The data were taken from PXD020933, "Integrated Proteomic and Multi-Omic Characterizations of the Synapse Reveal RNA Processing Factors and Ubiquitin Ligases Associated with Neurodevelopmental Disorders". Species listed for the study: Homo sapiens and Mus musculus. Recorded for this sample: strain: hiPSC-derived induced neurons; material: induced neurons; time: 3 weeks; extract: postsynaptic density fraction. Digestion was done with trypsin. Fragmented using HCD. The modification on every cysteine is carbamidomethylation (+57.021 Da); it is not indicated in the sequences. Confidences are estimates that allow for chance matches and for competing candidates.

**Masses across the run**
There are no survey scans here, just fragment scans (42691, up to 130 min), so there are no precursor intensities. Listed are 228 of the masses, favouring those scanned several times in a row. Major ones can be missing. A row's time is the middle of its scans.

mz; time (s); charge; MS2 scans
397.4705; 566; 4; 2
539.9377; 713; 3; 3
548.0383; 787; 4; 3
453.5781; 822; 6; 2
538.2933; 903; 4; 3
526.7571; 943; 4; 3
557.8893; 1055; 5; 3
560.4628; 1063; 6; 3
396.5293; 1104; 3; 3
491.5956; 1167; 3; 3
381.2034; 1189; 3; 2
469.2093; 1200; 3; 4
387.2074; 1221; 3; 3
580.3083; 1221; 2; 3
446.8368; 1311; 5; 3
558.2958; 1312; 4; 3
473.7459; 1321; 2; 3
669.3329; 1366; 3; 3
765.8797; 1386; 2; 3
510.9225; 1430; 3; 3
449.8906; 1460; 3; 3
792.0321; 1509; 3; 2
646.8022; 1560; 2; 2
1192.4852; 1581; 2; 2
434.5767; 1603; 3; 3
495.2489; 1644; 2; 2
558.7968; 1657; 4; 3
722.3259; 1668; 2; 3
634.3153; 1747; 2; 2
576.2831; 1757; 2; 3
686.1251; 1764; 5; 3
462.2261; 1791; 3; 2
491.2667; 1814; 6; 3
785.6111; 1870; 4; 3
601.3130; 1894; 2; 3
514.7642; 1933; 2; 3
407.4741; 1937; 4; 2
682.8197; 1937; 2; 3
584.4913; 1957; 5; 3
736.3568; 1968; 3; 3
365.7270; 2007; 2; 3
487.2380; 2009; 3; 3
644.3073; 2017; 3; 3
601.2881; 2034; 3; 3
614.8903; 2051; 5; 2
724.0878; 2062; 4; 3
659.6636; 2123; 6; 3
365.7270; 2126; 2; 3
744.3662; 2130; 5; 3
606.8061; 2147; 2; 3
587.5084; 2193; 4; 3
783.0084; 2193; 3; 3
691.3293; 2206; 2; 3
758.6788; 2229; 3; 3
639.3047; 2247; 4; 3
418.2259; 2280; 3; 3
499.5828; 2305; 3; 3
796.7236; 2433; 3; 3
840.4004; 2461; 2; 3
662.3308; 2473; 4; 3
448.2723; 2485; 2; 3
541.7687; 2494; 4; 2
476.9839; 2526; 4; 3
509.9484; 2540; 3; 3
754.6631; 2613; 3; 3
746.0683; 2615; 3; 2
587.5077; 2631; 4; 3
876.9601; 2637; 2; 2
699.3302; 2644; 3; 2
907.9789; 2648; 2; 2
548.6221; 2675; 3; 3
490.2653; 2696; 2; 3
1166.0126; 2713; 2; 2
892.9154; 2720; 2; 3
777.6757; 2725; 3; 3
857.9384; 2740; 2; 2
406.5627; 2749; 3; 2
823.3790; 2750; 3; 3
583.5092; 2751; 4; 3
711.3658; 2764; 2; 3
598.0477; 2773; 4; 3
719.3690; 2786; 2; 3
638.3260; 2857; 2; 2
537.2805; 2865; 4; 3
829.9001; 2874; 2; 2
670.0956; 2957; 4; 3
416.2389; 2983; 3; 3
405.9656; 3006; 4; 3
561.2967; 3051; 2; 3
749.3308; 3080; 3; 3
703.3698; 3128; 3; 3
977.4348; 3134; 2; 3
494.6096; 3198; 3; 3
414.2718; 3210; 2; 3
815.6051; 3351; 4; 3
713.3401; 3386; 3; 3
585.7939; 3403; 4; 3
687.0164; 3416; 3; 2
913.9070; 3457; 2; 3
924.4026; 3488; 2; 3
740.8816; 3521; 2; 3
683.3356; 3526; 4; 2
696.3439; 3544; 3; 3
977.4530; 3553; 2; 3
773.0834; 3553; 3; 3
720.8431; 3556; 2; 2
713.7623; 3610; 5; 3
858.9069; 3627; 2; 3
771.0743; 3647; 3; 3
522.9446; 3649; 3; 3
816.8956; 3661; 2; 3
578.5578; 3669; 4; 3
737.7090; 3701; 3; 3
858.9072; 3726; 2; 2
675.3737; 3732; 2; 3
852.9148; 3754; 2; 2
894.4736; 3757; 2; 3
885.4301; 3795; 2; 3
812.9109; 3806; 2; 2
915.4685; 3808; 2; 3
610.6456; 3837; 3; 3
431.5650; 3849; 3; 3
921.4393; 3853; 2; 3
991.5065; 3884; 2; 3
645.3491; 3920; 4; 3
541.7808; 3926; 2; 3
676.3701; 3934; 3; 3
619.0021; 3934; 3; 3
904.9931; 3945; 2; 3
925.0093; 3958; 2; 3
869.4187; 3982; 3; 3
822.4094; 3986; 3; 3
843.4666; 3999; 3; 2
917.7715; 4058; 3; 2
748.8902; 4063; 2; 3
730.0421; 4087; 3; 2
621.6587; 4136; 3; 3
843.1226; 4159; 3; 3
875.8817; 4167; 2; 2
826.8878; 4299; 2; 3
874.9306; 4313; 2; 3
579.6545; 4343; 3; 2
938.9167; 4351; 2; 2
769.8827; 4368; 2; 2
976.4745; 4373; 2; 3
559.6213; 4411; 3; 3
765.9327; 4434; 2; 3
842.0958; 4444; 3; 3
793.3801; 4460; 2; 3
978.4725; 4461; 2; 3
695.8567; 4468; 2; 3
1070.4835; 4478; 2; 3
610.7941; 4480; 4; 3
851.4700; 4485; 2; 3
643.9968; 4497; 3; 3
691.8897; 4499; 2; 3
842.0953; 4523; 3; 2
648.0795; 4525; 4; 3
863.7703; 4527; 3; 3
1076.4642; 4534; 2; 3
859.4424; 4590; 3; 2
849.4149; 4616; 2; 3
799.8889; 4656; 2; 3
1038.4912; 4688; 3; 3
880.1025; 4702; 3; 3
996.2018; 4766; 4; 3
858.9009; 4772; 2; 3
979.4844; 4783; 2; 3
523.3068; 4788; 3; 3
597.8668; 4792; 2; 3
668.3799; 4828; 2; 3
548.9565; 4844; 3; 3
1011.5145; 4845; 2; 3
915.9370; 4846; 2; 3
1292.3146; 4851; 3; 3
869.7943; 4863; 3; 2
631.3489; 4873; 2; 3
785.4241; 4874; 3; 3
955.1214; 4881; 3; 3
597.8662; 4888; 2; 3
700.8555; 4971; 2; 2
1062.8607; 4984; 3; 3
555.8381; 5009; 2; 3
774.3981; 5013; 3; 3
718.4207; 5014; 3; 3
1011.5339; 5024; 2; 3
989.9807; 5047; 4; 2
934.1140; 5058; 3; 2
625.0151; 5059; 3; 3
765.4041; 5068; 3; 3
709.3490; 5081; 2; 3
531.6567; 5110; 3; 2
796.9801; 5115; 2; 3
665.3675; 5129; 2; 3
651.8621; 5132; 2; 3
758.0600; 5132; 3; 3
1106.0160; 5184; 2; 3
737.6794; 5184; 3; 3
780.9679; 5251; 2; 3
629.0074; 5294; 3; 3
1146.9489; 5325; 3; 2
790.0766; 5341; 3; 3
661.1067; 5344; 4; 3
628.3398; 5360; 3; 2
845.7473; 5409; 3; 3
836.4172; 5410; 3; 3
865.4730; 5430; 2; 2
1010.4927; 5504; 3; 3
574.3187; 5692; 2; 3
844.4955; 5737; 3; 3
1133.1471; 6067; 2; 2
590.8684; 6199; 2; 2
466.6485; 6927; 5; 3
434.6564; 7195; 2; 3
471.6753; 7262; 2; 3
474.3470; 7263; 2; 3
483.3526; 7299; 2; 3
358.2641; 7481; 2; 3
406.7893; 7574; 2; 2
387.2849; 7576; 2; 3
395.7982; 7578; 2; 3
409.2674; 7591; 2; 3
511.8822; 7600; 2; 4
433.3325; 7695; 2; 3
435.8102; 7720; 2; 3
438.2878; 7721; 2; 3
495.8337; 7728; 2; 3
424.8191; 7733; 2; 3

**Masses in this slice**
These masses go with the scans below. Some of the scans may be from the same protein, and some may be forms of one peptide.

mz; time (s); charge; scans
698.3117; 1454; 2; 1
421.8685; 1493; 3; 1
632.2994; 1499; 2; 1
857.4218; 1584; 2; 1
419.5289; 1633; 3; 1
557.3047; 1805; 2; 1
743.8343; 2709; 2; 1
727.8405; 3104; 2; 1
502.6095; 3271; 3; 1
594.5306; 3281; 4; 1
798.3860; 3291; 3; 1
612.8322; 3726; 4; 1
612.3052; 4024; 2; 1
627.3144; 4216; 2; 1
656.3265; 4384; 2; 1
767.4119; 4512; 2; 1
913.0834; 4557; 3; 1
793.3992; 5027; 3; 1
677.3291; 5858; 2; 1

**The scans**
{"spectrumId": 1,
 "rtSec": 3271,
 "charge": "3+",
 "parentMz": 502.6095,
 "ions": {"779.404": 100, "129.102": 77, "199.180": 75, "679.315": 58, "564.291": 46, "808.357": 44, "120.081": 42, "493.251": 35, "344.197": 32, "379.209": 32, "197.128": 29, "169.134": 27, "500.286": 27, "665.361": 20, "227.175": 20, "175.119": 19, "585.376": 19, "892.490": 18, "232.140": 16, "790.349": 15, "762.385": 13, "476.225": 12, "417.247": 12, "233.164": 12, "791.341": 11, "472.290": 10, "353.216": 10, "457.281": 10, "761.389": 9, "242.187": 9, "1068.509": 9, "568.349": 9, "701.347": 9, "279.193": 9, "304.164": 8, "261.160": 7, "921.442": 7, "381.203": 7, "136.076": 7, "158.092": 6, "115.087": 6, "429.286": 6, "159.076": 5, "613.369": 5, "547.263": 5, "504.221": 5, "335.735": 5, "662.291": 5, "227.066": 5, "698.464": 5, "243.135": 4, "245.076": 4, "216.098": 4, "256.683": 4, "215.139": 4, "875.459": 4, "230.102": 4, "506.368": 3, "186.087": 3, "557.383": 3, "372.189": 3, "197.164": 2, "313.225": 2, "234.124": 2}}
Potential peptides:
* IKPVFIEDANFGR	0.98
Fragment ions:
679.315	y6+
564.291	y5+
808.357	y7+
120.081	immonium F
493.251	y4+
344.197	int PVF
379.209	y3+
175.119	y1+
585.376	b5+
232.140	y2+
790.349	y7-H2O+
476.225	y4-NH3+
472.290	int KPVF
457.281	int PVFI
242.187	b2+
1068.509	y9+
568.349	b5-NH3+
701.347	int PVFIED
921.442	y8+
158.092	y1-NH3+
547.263	y5-NH3+
662.291	y6-NH3+
698.464	b6+
557.383	a5+

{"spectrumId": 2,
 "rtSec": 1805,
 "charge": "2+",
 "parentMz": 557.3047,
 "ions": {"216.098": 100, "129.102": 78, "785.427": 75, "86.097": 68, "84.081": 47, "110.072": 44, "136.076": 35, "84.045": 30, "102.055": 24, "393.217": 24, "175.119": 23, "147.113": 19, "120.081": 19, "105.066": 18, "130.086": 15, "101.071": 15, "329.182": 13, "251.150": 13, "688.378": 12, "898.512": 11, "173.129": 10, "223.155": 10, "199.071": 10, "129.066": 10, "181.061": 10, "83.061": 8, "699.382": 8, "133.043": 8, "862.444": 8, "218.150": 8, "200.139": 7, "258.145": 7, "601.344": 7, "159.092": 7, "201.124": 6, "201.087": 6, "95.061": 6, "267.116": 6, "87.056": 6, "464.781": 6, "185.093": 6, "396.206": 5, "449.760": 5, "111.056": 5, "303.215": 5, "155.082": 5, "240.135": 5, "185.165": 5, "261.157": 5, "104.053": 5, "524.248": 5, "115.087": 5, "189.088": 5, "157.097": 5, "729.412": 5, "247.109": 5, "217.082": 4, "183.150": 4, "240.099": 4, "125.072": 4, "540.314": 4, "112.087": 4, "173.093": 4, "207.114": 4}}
Potential peptides:
* SQLPSGGLAQR	0.99
Fragment ions:
216.098	b2+
785.427	y8+
86.097	immonium L/I
84.045	immonium Q-NH3
393.217	y8++
175.119	y1+
101.071	immonium Q
329.182	b3+
688.378	y7+
898.512	y9+
199.071	b2-NH3+
601.344	y6+
449.760	y9++
112.087	immonium R-NH3

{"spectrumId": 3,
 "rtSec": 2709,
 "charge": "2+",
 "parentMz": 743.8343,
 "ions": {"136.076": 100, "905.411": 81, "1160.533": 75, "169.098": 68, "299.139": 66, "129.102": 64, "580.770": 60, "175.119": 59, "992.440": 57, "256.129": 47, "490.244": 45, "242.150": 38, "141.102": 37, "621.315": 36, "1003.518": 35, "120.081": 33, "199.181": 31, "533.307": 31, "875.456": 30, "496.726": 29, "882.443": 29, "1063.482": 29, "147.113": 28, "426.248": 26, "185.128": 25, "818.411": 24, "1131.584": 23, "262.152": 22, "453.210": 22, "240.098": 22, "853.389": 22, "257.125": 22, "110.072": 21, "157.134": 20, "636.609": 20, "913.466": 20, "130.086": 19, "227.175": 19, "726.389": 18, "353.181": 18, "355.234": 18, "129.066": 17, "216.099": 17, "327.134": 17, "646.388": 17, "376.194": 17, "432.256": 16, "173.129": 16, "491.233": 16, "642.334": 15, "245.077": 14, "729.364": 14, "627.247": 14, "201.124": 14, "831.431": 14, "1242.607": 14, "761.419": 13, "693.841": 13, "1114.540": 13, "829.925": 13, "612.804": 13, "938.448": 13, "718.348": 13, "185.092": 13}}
Potential peptides:
* YYPASPW[Dioxidation]VDNSR	0.85
Fragment ions:
136.076	immonium Y
905.411	y7+
1160.533	y10+
299.139	a2+
580.770	y10++
175.119	y1+
992.440	y8+
256.129	int PAS
496.726	y8++
1063.482	y9+
262.152	y2+
453.210	y7++
353.181	int PASP
327.134	b2+
376.194	y3+

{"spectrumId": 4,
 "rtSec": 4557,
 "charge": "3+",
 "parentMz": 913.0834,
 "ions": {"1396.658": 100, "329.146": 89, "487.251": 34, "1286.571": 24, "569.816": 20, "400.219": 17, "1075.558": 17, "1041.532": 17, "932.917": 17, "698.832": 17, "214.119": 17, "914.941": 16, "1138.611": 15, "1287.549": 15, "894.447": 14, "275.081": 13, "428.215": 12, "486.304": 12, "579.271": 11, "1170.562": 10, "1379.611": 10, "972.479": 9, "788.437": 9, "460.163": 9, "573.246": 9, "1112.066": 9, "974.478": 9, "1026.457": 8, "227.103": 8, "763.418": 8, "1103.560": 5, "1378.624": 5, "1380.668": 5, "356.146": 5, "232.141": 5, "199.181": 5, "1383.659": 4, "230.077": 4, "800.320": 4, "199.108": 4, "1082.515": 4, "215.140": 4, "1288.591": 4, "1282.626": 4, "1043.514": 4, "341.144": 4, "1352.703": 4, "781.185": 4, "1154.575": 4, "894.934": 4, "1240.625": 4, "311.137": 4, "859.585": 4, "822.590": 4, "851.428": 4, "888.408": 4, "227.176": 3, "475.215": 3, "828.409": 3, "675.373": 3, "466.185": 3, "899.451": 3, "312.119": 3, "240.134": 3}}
Potential peptides:
* NCGQILWPCAHLPWDAGTGDPGGEK picked at isotope +1	0.90
Fragment ions:
487.251	y5+
1286.571	y13+
932.917	y18++
275.081	b2+
460.163	b4+
573.246	b5+
1082.515	y20++
888.408	y10+

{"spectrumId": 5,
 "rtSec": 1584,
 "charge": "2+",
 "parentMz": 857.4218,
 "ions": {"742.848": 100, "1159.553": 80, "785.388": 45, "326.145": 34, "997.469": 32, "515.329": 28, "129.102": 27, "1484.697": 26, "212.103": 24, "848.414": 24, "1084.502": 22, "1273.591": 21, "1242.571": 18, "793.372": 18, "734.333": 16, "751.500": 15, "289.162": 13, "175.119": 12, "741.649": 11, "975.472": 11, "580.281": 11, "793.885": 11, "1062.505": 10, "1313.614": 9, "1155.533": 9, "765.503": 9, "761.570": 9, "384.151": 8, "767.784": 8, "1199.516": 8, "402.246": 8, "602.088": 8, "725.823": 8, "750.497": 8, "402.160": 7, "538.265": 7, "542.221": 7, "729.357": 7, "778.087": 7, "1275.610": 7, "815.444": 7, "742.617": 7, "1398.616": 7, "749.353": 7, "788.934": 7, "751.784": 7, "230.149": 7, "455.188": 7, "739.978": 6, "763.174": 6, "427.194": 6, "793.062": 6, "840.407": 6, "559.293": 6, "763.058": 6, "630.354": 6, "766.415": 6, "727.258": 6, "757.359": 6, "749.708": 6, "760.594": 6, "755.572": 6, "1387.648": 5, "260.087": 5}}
Potential peptides:
* KTPNNPSCNADLINR	0.99
Fragment ions:
742.848	y13++
1159.553	y10+
326.145	int PNN
515.329	y4+
1484.697	y13+
212.103	int PN
848.414	precursor-H2O++
1084.502	b10+
1273.591	y11+
793.372	y14++
734.333	y13-NH3++
289.162	y2+
175.119	y1+
975.472	y8+
580.281	y10++
1062.505	y9+
1199.516	b11+
402.246	y3+
538.265	b5-NH3+
815.444	y7+
230.149	b2+
427.194	int TPNN
630.354	y5+
1387.648	y12+
Another precursor seems to contribute: SDGAAASASPDPEGAAGGAR [z=2] - b3+ 260.087, b5+ 402.160, y7+ 559.293, y9+ 785.388, y11+ 997.469, y13+ 1155.533, y14+ 1242.571, y15+ 1313.614

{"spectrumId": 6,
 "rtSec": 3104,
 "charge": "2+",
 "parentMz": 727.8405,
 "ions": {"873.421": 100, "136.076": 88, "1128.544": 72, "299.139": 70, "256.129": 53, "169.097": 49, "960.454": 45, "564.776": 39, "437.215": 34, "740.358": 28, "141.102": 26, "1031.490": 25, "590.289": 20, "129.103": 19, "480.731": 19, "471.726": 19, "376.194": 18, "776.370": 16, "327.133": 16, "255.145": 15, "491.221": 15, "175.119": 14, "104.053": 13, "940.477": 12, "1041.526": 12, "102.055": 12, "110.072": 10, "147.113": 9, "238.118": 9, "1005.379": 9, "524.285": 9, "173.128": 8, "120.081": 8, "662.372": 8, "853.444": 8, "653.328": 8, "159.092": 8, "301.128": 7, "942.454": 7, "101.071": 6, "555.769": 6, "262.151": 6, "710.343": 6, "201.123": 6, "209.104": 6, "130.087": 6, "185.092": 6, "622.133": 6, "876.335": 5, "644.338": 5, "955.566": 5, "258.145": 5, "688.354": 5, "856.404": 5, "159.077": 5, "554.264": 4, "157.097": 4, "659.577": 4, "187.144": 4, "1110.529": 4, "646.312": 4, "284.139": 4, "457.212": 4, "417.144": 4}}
Relative to scan 3, this peptide measures about 31.99 Da lighter. Shared peaks include scan 3's b2+, y1+, y2+ and y3+. Moved by the same mass, divided by the ion's charge: that scan's y7+ to 873.421, y7++ to 437.215, y8+ to 960.454, y8++ to 480.731, y9+ to 1031.490.
Potential peptides:
* YYPASPWVDNSR	0.99
Fragment ions:
873.421	y7+
136.076	immonium Y
1128.544	y10+
299.139	a2+
256.129	int PAS
169.097	int PA
960.454	y8+
564.776	y10++
437.215	y7++
141.102	int PA-CO
1031.490	y9+
590.289	y5+
480.731	y8++
471.726	y8-H2O++
376.194	y3+
776.370	y6+
327.133	b2+
491.221	y4+
175.119	y1+
238.118	int PAS-H2O
159.092	immonium W
555.769	y10-H2O++
262.151	y2+
185.092	int SP
856.404	y7-NH3+
159.077	int AS
157.097	int SP-CO
1110.529	y10-H2O+
646.312	y11++
284.139	int PW

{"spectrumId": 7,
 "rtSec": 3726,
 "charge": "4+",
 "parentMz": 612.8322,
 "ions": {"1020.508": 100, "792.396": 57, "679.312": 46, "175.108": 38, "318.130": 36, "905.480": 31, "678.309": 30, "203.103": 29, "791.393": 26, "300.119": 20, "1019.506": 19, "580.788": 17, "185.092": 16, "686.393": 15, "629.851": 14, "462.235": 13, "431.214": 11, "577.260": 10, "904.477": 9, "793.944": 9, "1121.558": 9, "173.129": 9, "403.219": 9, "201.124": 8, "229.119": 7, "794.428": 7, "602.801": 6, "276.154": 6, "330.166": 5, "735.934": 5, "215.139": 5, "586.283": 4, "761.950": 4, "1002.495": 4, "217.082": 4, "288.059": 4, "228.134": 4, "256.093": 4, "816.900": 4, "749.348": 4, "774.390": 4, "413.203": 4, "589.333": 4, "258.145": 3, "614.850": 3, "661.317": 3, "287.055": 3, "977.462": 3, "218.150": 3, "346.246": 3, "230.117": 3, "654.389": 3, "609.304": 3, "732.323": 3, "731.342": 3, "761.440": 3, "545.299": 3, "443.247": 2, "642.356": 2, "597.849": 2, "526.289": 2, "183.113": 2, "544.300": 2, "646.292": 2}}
Potential peptides:
* INTQEYLDVLGRPM[Oxidation]VLAGDKAK picked at isotope +1	0.90
Fragment ions:
686.393	y13++
629.851	y12++
201.124	y2-NH3+
735.934	y14++
586.283	b5+
228.134	b2+
749.348	b6+
589.333	y6+
977.462	b8+
218.150	y2+
346.246	y3+
654.389	y13-CH4SO++
732.323	b6-NH3+
731.342	b6-H2O+
597.849	y12-CH4SO++

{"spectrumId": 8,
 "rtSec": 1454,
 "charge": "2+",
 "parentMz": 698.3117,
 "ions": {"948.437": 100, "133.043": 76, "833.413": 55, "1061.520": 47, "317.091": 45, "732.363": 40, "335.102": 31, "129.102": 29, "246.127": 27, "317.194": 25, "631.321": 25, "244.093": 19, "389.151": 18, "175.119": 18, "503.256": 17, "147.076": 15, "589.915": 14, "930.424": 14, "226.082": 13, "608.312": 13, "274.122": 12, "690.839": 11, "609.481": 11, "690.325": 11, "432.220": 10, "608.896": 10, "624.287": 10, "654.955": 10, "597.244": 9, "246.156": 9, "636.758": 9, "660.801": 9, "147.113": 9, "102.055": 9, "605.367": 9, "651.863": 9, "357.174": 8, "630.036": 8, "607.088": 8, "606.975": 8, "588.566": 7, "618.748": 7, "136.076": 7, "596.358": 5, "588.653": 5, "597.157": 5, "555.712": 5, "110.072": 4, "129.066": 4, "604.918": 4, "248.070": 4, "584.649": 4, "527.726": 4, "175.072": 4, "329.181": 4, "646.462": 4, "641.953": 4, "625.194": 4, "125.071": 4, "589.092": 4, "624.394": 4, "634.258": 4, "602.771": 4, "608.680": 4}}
Potential peptides:
* SSCLDTTQADAAR	0.99
Fragment ions:
948.437	y9+
133.043	immonium C(cam)
833.413	y8+
1061.520	y10+
317.091	b3-H2O+
732.363	y7+
335.102	b3+
246.127	int CL-CO
317.194	y3+
631.321	y6+
389.151	int CLD
175.119	y1+
503.256	y5+
147.076	a2+
930.424	y9-H2O+
274.122	int CL
432.220	y4+
246.156	y2+
248.070	int SC
175.072	b2+
602.771	y11-NH3++

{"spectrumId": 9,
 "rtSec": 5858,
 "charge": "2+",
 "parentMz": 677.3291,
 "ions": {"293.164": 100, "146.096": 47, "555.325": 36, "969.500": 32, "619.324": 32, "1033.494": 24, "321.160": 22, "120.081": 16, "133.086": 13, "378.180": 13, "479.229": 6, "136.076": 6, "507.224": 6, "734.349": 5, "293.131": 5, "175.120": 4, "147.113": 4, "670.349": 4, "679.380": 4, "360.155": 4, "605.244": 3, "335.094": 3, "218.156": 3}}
Potential peptides:
* [Delta:H(2)C(2)]-FFGEIDPSLM[Oxidation]R	0.85
Fragment ions:
293.164	a2+
146.096	a1+
555.325	y5-CH4SO+
969.500	y9-CH4SO+
619.324	y5+
1033.494	y9+
321.160	b2+
120.081	immonium F
378.180	b3+
479.229	a4+
507.224	b4+
734.349	y6+
175.120	y1+
670.349	y6-CH4SO+

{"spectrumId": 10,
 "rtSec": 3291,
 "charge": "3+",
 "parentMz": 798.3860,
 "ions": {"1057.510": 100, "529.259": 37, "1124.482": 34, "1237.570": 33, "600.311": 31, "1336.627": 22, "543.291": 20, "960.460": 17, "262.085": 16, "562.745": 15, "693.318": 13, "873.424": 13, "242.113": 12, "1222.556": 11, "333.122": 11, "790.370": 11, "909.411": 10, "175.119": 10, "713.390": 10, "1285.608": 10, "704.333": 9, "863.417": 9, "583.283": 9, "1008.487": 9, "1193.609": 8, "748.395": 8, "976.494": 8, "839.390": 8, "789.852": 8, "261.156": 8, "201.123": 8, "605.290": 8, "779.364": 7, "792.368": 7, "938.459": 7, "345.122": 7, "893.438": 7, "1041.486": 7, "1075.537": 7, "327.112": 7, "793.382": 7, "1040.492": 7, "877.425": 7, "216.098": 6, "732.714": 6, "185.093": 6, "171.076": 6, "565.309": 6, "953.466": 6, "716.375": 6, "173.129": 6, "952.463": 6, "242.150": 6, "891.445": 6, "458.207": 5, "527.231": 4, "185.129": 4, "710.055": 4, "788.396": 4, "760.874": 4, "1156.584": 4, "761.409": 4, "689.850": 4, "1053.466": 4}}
Potential peptides:
* TCALYYHSGALVPSCLGPGQNK	0.99
Fragment ions:
1057.510	y10+
529.259	y10++
1124.482	b10+
1237.570	b11+
600.311	y6+
1336.627	b12+
543.291	y5+
960.460	y9+
262.085	b2+
562.745	b10++
873.424	y8+
333.122	b3+
713.390	y7+
583.283	y6-NH3+
261.156	y2+
345.122	int PSC
1041.486	y10-NH3+ isotope
327.112	int PSC-H2O
1040.492	y10-NH3+
216.098	int SGA
185.093	int PS
242.150	int GAL
458.207	int PSCL
527.231	b9++
185.129	int AL
760.874	b14++
1156.584	y11+

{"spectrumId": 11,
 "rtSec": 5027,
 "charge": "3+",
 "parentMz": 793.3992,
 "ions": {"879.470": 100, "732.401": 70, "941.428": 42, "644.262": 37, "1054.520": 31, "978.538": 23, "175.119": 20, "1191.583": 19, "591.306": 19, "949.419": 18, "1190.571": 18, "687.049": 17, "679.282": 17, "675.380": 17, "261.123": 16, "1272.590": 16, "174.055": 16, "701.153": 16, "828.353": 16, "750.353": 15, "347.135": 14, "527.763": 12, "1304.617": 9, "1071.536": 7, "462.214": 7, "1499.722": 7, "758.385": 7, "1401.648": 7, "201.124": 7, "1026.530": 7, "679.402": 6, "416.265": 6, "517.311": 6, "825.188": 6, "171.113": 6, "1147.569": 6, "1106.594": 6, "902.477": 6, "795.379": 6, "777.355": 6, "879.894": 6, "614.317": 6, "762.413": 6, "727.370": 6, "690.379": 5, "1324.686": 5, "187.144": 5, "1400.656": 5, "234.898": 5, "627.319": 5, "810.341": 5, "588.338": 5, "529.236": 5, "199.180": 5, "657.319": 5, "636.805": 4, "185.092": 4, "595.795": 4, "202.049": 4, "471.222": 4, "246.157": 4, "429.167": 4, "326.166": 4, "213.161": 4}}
Potential peptides:
* NREEDPSLLW[Dioxidation]QVFGSATGLAR	0.90
Fragment ions:
879.470	y9+
732.401	y8+
941.428	b8+
644.262	b5+
1054.520	b9+
978.538	y10+
175.119	y1+
675.380	y7+
1272.590	b10+
828.353	b7+
750.353	b12++
347.135	int W[Dioxidation]Q
527.763	b9++
462.214	b8-H2O++
1499.722	b12+
1401.648	b11+ isotope
201.124	int SL
1026.530	a9+
416.265	y4+
517.311	y5+
171.113	int GL
1106.594	y11+
1324.686	y12+
1400.656	b11+
810.341	b7-H2O+
588.338	y6+
529.236	b4+
636.805	b10++
185.092	int PS
471.222	b8++
246.157	y2+

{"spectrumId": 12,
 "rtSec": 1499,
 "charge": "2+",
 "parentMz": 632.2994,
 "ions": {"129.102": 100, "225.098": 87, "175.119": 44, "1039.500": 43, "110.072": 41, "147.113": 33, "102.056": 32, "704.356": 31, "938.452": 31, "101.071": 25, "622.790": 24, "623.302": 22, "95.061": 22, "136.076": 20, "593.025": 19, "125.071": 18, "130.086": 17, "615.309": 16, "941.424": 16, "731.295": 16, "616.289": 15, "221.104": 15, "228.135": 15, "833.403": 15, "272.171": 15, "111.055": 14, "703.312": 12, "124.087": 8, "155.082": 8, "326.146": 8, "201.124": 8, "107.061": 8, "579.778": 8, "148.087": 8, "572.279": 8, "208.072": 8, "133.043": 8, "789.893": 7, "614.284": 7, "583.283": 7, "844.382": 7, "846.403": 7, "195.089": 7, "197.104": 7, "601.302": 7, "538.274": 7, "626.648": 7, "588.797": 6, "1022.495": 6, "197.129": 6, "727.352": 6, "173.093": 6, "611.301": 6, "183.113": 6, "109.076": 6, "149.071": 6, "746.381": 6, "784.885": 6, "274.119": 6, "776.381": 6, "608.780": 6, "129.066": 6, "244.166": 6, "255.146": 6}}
Potential peptides:
* SHTSFGALCQR	0.90
Fragment ions:
225.098	b2+
175.119	y1+
1039.500	y9+
110.072	immonium H
704.356	y6+
938.452	y8+
101.071	immonium Q
326.146	b3+
579.778	y10-H2O++
133.043	immonium C(cam)
197.104	a2+

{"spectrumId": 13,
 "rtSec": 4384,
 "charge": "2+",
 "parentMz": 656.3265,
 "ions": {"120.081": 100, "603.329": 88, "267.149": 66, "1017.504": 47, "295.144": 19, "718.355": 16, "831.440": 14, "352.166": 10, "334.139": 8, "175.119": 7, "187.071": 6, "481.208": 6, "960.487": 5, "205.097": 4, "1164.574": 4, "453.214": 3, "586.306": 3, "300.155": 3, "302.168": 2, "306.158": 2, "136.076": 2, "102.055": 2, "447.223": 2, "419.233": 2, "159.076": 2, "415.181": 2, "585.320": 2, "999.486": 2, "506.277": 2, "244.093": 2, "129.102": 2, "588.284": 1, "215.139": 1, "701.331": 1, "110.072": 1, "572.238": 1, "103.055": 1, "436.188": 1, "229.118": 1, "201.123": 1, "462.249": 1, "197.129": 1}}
Potential peptides:
* FFGEIDPSLMR	0.99
Fragment ions:
120.081	immonium F
603.329	y5+
267.149	a2+
1017.504	y9+
295.144	b2+
718.355	y6+
831.440	y7+
352.166	b3+
334.139	int FGE
175.119	y1+
187.071	int GE
481.208	b4+
960.487	y8+
205.097	int FG
1164.574	y10+
453.214	a4+
586.306	y5-NH3+
300.155	int GEI
302.168	y5++
306.158	y2+
102.055	immonium E
447.223	int FGEI
159.076	int GE-CO
415.181	int GEID
585.320	y5-H2O+
999.486	y9-H2O+
506.277	y4+
701.331	y6-NH3+
229.118	int ID
201.123	int SL

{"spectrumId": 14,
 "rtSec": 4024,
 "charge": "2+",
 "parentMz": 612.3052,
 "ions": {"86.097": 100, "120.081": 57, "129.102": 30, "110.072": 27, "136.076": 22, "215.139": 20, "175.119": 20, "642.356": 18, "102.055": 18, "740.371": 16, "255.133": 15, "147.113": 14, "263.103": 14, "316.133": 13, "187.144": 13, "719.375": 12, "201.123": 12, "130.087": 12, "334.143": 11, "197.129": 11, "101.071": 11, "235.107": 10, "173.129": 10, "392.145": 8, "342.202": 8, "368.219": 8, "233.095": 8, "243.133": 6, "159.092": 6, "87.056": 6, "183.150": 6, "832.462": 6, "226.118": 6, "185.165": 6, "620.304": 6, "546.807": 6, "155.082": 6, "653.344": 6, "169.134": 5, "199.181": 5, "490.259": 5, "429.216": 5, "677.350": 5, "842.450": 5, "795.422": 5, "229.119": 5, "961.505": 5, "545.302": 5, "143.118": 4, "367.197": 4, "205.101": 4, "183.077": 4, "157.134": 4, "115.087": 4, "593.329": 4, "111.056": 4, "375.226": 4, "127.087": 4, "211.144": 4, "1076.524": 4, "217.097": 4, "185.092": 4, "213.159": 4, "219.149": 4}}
Potential peptides:
* FDEIVNMLDK	0.99
Fragment ions:
86.097	immonium L/I
120.081	immonium F
129.102	y1-H2O+
102.055	immonium E
147.113	y1+
263.103	b2+
719.375	y6+
130.087	y1-NH3+
235.107	a2+
392.145	b3+
342.202	int EIV
87.056	immonium N
832.462	y7+
620.304	y5+
961.505	y8+
375.226	y3+
1076.524	y9+

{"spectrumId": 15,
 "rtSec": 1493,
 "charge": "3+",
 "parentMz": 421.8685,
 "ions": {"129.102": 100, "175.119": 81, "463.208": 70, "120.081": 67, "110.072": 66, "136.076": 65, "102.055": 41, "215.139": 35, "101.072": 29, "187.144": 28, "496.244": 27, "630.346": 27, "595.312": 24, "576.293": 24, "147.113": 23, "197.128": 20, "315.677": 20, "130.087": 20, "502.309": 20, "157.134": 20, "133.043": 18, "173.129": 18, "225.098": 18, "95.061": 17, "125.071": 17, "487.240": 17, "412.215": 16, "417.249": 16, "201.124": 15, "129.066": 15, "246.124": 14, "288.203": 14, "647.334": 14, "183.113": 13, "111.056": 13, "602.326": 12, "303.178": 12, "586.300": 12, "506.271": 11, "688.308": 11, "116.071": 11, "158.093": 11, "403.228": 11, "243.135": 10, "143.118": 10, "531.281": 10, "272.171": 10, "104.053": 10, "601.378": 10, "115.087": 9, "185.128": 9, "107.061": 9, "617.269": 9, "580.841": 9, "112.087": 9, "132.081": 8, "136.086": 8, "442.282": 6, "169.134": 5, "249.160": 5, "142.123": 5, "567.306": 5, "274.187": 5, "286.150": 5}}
Potential peptides:
* SHTSFGALCQR	0.99
Fragment ions:
175.119	y1+
463.208	y3+
120.081	immonium F
110.072	immonium H
101.072	immonium Q
576.293	y4+
133.043	immonium C(cam)
225.098	b2+
647.334	y5+
303.178	y2+
688.308	b7+
158.093	y1-NH3+
617.269	b6+
112.087	immonium R-NH3
286.150	y2-NH3+

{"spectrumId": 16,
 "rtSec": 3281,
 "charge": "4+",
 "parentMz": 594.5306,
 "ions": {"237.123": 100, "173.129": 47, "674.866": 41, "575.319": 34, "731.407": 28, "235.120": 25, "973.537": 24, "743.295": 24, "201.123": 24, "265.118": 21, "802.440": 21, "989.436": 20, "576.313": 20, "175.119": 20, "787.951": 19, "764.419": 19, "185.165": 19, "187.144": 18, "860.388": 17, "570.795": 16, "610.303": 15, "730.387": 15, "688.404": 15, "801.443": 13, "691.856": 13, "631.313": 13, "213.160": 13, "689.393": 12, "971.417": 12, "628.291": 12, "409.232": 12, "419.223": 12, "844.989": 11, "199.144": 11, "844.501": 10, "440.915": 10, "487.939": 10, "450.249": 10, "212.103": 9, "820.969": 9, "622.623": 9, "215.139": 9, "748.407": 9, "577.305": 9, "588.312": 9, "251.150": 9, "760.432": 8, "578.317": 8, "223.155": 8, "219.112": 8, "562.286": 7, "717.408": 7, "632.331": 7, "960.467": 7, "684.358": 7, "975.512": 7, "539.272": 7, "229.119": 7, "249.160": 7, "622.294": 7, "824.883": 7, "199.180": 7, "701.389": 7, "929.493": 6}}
Potential peptides:
* TYIDPHTYEDPNQAVHEFAK	0.90
Fragment ions:
237.123	a2+
743.295	int PHTYED
201.123	y2-NH3+
265.118	b2+
570.795	y10++
730.387	y6+
631.313	y5+
628.291	y16+++
562.286	y10-NH3++
824.883	y14++
929.493	y8+

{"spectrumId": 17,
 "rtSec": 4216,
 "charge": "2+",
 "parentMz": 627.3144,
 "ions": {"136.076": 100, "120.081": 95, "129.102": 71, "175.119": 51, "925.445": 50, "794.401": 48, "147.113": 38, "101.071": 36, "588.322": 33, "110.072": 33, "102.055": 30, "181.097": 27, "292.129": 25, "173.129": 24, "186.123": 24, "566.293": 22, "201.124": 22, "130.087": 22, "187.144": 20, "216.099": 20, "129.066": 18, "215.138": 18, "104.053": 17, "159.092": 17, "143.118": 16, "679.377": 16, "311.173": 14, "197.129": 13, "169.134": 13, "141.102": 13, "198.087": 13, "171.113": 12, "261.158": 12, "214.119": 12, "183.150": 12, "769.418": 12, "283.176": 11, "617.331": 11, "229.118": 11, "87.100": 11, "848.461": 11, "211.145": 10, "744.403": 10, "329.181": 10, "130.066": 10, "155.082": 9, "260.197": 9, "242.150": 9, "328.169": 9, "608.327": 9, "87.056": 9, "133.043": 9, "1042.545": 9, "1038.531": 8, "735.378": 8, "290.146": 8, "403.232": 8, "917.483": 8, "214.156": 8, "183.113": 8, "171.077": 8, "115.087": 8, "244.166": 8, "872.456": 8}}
Potential peptides:
* GASLMDIYLDR	0.99
Fragment ions:
136.076	immonium Y
175.119	y1+
925.445	y7+
794.401	y6+
101.071	a2+
566.293	y4+
216.099	b3+
129.066	b2+
104.053	immonium M
679.377	y5+
311.173	b4-H2O+
198.087	b3-H2O+
329.181	b4+
1038.531	y8+
290.146	y2+
403.232	y3+

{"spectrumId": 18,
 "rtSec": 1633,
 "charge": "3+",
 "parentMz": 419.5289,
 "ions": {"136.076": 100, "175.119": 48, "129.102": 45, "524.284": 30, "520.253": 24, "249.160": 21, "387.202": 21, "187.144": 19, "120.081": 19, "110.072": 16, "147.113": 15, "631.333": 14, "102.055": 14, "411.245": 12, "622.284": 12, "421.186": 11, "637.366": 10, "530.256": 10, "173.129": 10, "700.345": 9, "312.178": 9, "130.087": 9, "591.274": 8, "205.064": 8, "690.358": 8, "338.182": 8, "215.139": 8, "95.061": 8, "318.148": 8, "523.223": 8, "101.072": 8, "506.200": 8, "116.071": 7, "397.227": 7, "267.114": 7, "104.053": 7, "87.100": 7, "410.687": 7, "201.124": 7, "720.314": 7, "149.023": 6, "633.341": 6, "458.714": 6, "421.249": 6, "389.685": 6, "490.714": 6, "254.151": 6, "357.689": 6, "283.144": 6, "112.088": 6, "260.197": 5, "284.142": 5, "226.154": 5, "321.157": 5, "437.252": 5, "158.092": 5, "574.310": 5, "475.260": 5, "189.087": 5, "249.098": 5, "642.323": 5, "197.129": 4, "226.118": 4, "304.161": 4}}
Potential peptides:
* YLSDM[Oxidation]GYVHR	0.99
Fragment ions:
136.076	immonium Y
175.119	y1+
249.160	a2+
110.072	immonium H
631.333	y5+
411.245	y3+
312.178	y2+
104.053	immonium M
458.714	y8-CH4SO++
389.685	y6++
490.714	y8++
357.689	y6-CH4SO++
112.088	immonium R-NH3
158.092	y1-NH3+
574.310	y4+

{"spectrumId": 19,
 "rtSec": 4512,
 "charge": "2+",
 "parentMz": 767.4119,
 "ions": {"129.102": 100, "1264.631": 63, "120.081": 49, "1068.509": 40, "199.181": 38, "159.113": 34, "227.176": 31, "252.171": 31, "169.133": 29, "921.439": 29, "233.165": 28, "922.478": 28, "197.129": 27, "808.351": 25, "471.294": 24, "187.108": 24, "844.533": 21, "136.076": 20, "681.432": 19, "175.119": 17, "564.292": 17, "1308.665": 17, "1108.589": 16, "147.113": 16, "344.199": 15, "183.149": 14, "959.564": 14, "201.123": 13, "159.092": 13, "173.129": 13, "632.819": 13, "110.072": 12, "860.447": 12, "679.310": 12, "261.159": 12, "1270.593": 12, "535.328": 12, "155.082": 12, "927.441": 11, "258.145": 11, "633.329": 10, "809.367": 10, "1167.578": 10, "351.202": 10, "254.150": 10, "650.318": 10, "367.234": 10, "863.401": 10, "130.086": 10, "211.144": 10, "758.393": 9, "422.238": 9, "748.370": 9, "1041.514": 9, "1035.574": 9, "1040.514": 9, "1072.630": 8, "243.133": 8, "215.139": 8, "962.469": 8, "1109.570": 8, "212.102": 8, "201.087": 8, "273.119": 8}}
Compared with scan 1, the neutral mass is about 28.00 Da heavier. The peaks in common include scan 1's y1+, y5+, y6+, y7+, y8+ and y9+.
Potential peptides:
* [Formyl]-IKPVFIEDANFGR	0.80
* IK[Formyl]PVFIEDANFGR	0.10
Localization is not certain.
Fragment ions (top candidate):
1264.631	y11+
120.081	immonium F
1068.509	y9+
252.171	b2-H2O+
921.439	y8+
808.351	y7+
175.119	y1+
564.292	y5+
344.199	int PVF
632.819	y11++
679.310	y6+
1167.578	y10+
367.234	b3+
758.393	precursor-H2O++

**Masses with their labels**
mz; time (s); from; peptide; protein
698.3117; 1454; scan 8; SSCLDTTQADAAR; DISP2
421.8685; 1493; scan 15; SHTSFGALCQR; DISP2
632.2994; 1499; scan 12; SHTSFGALCQR; DISP2
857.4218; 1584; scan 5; KTPNNPSCNADLINR; CACNA2D1
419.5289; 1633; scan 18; YLSDM[Oxidation]GYVHR; EPHA5 (or a close relative)
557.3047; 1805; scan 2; SQLPSGGLAQR; DISP2
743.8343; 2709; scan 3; YYPASPW[Dioxidation]VDNSR; CACNA2D1
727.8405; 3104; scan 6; YYPASPWVDNSR; CACNA2D1
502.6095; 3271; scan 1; IKPVFIEDANFGR; CACNA2D1
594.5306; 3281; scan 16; TYIDPHTYEDPNQAVHEFAK; EPHA5
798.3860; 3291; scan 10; TCALYYHSGALVPSCLGPGQNK; DISP2
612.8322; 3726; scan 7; INTQEYLDVLGRPM[Oxidation]VLAGDKAK picked at isotope +1; CACNA2D1
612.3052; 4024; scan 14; FDEIVNMLDK; EPHA5
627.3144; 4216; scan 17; GASLMDIYLDR; DISP2
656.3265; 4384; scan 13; FFGEIDPSLMR; CACNA2D1
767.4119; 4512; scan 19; [Formyl]-IKPVFIEDANFGR (site uncertain); CACNA2D1
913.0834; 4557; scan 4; NCGQILWPCAHLPWDAGTGDPGGEK picked at isotope +1; DISP2
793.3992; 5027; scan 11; NREEDPSLLW[Dioxidation]QVFGSATGLAR; CACNA2D1
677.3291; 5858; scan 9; [Delta:H(2)C(2)]-FFGEIDPSLM[Oxidation]R; CACNA2D1

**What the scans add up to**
- Scans 1, 3, 5, 6, 7, 9, 11, 13 and 19: 6 peptides of Voltage-dependent calcium channel subunit alpha-2/delta-1 (CACNA2D1, P54289). These scans cover residues 145-157, 196-228, 421-442, 690-704 and 874-884 of its 1103 residues.
- Scans 2, 4, 8, 10, 12, 15 and 17: 6 peptides of Protein dispatched homolog 2 (DISP2, A7MBM2). These scans cover residues 318-328, 351-363, 370-391, 445-455, 571-581 and 1119-1143 of its 1401 residues.
- Scans 14, 16 and 18: 3 peptides of Ephrin type-A receptor 5 (EPHA5, P54756). These scans cover residues 649-668, 790-799 and 925-934 of its 1037 residues. 1 of the peptides could also come from a close relative.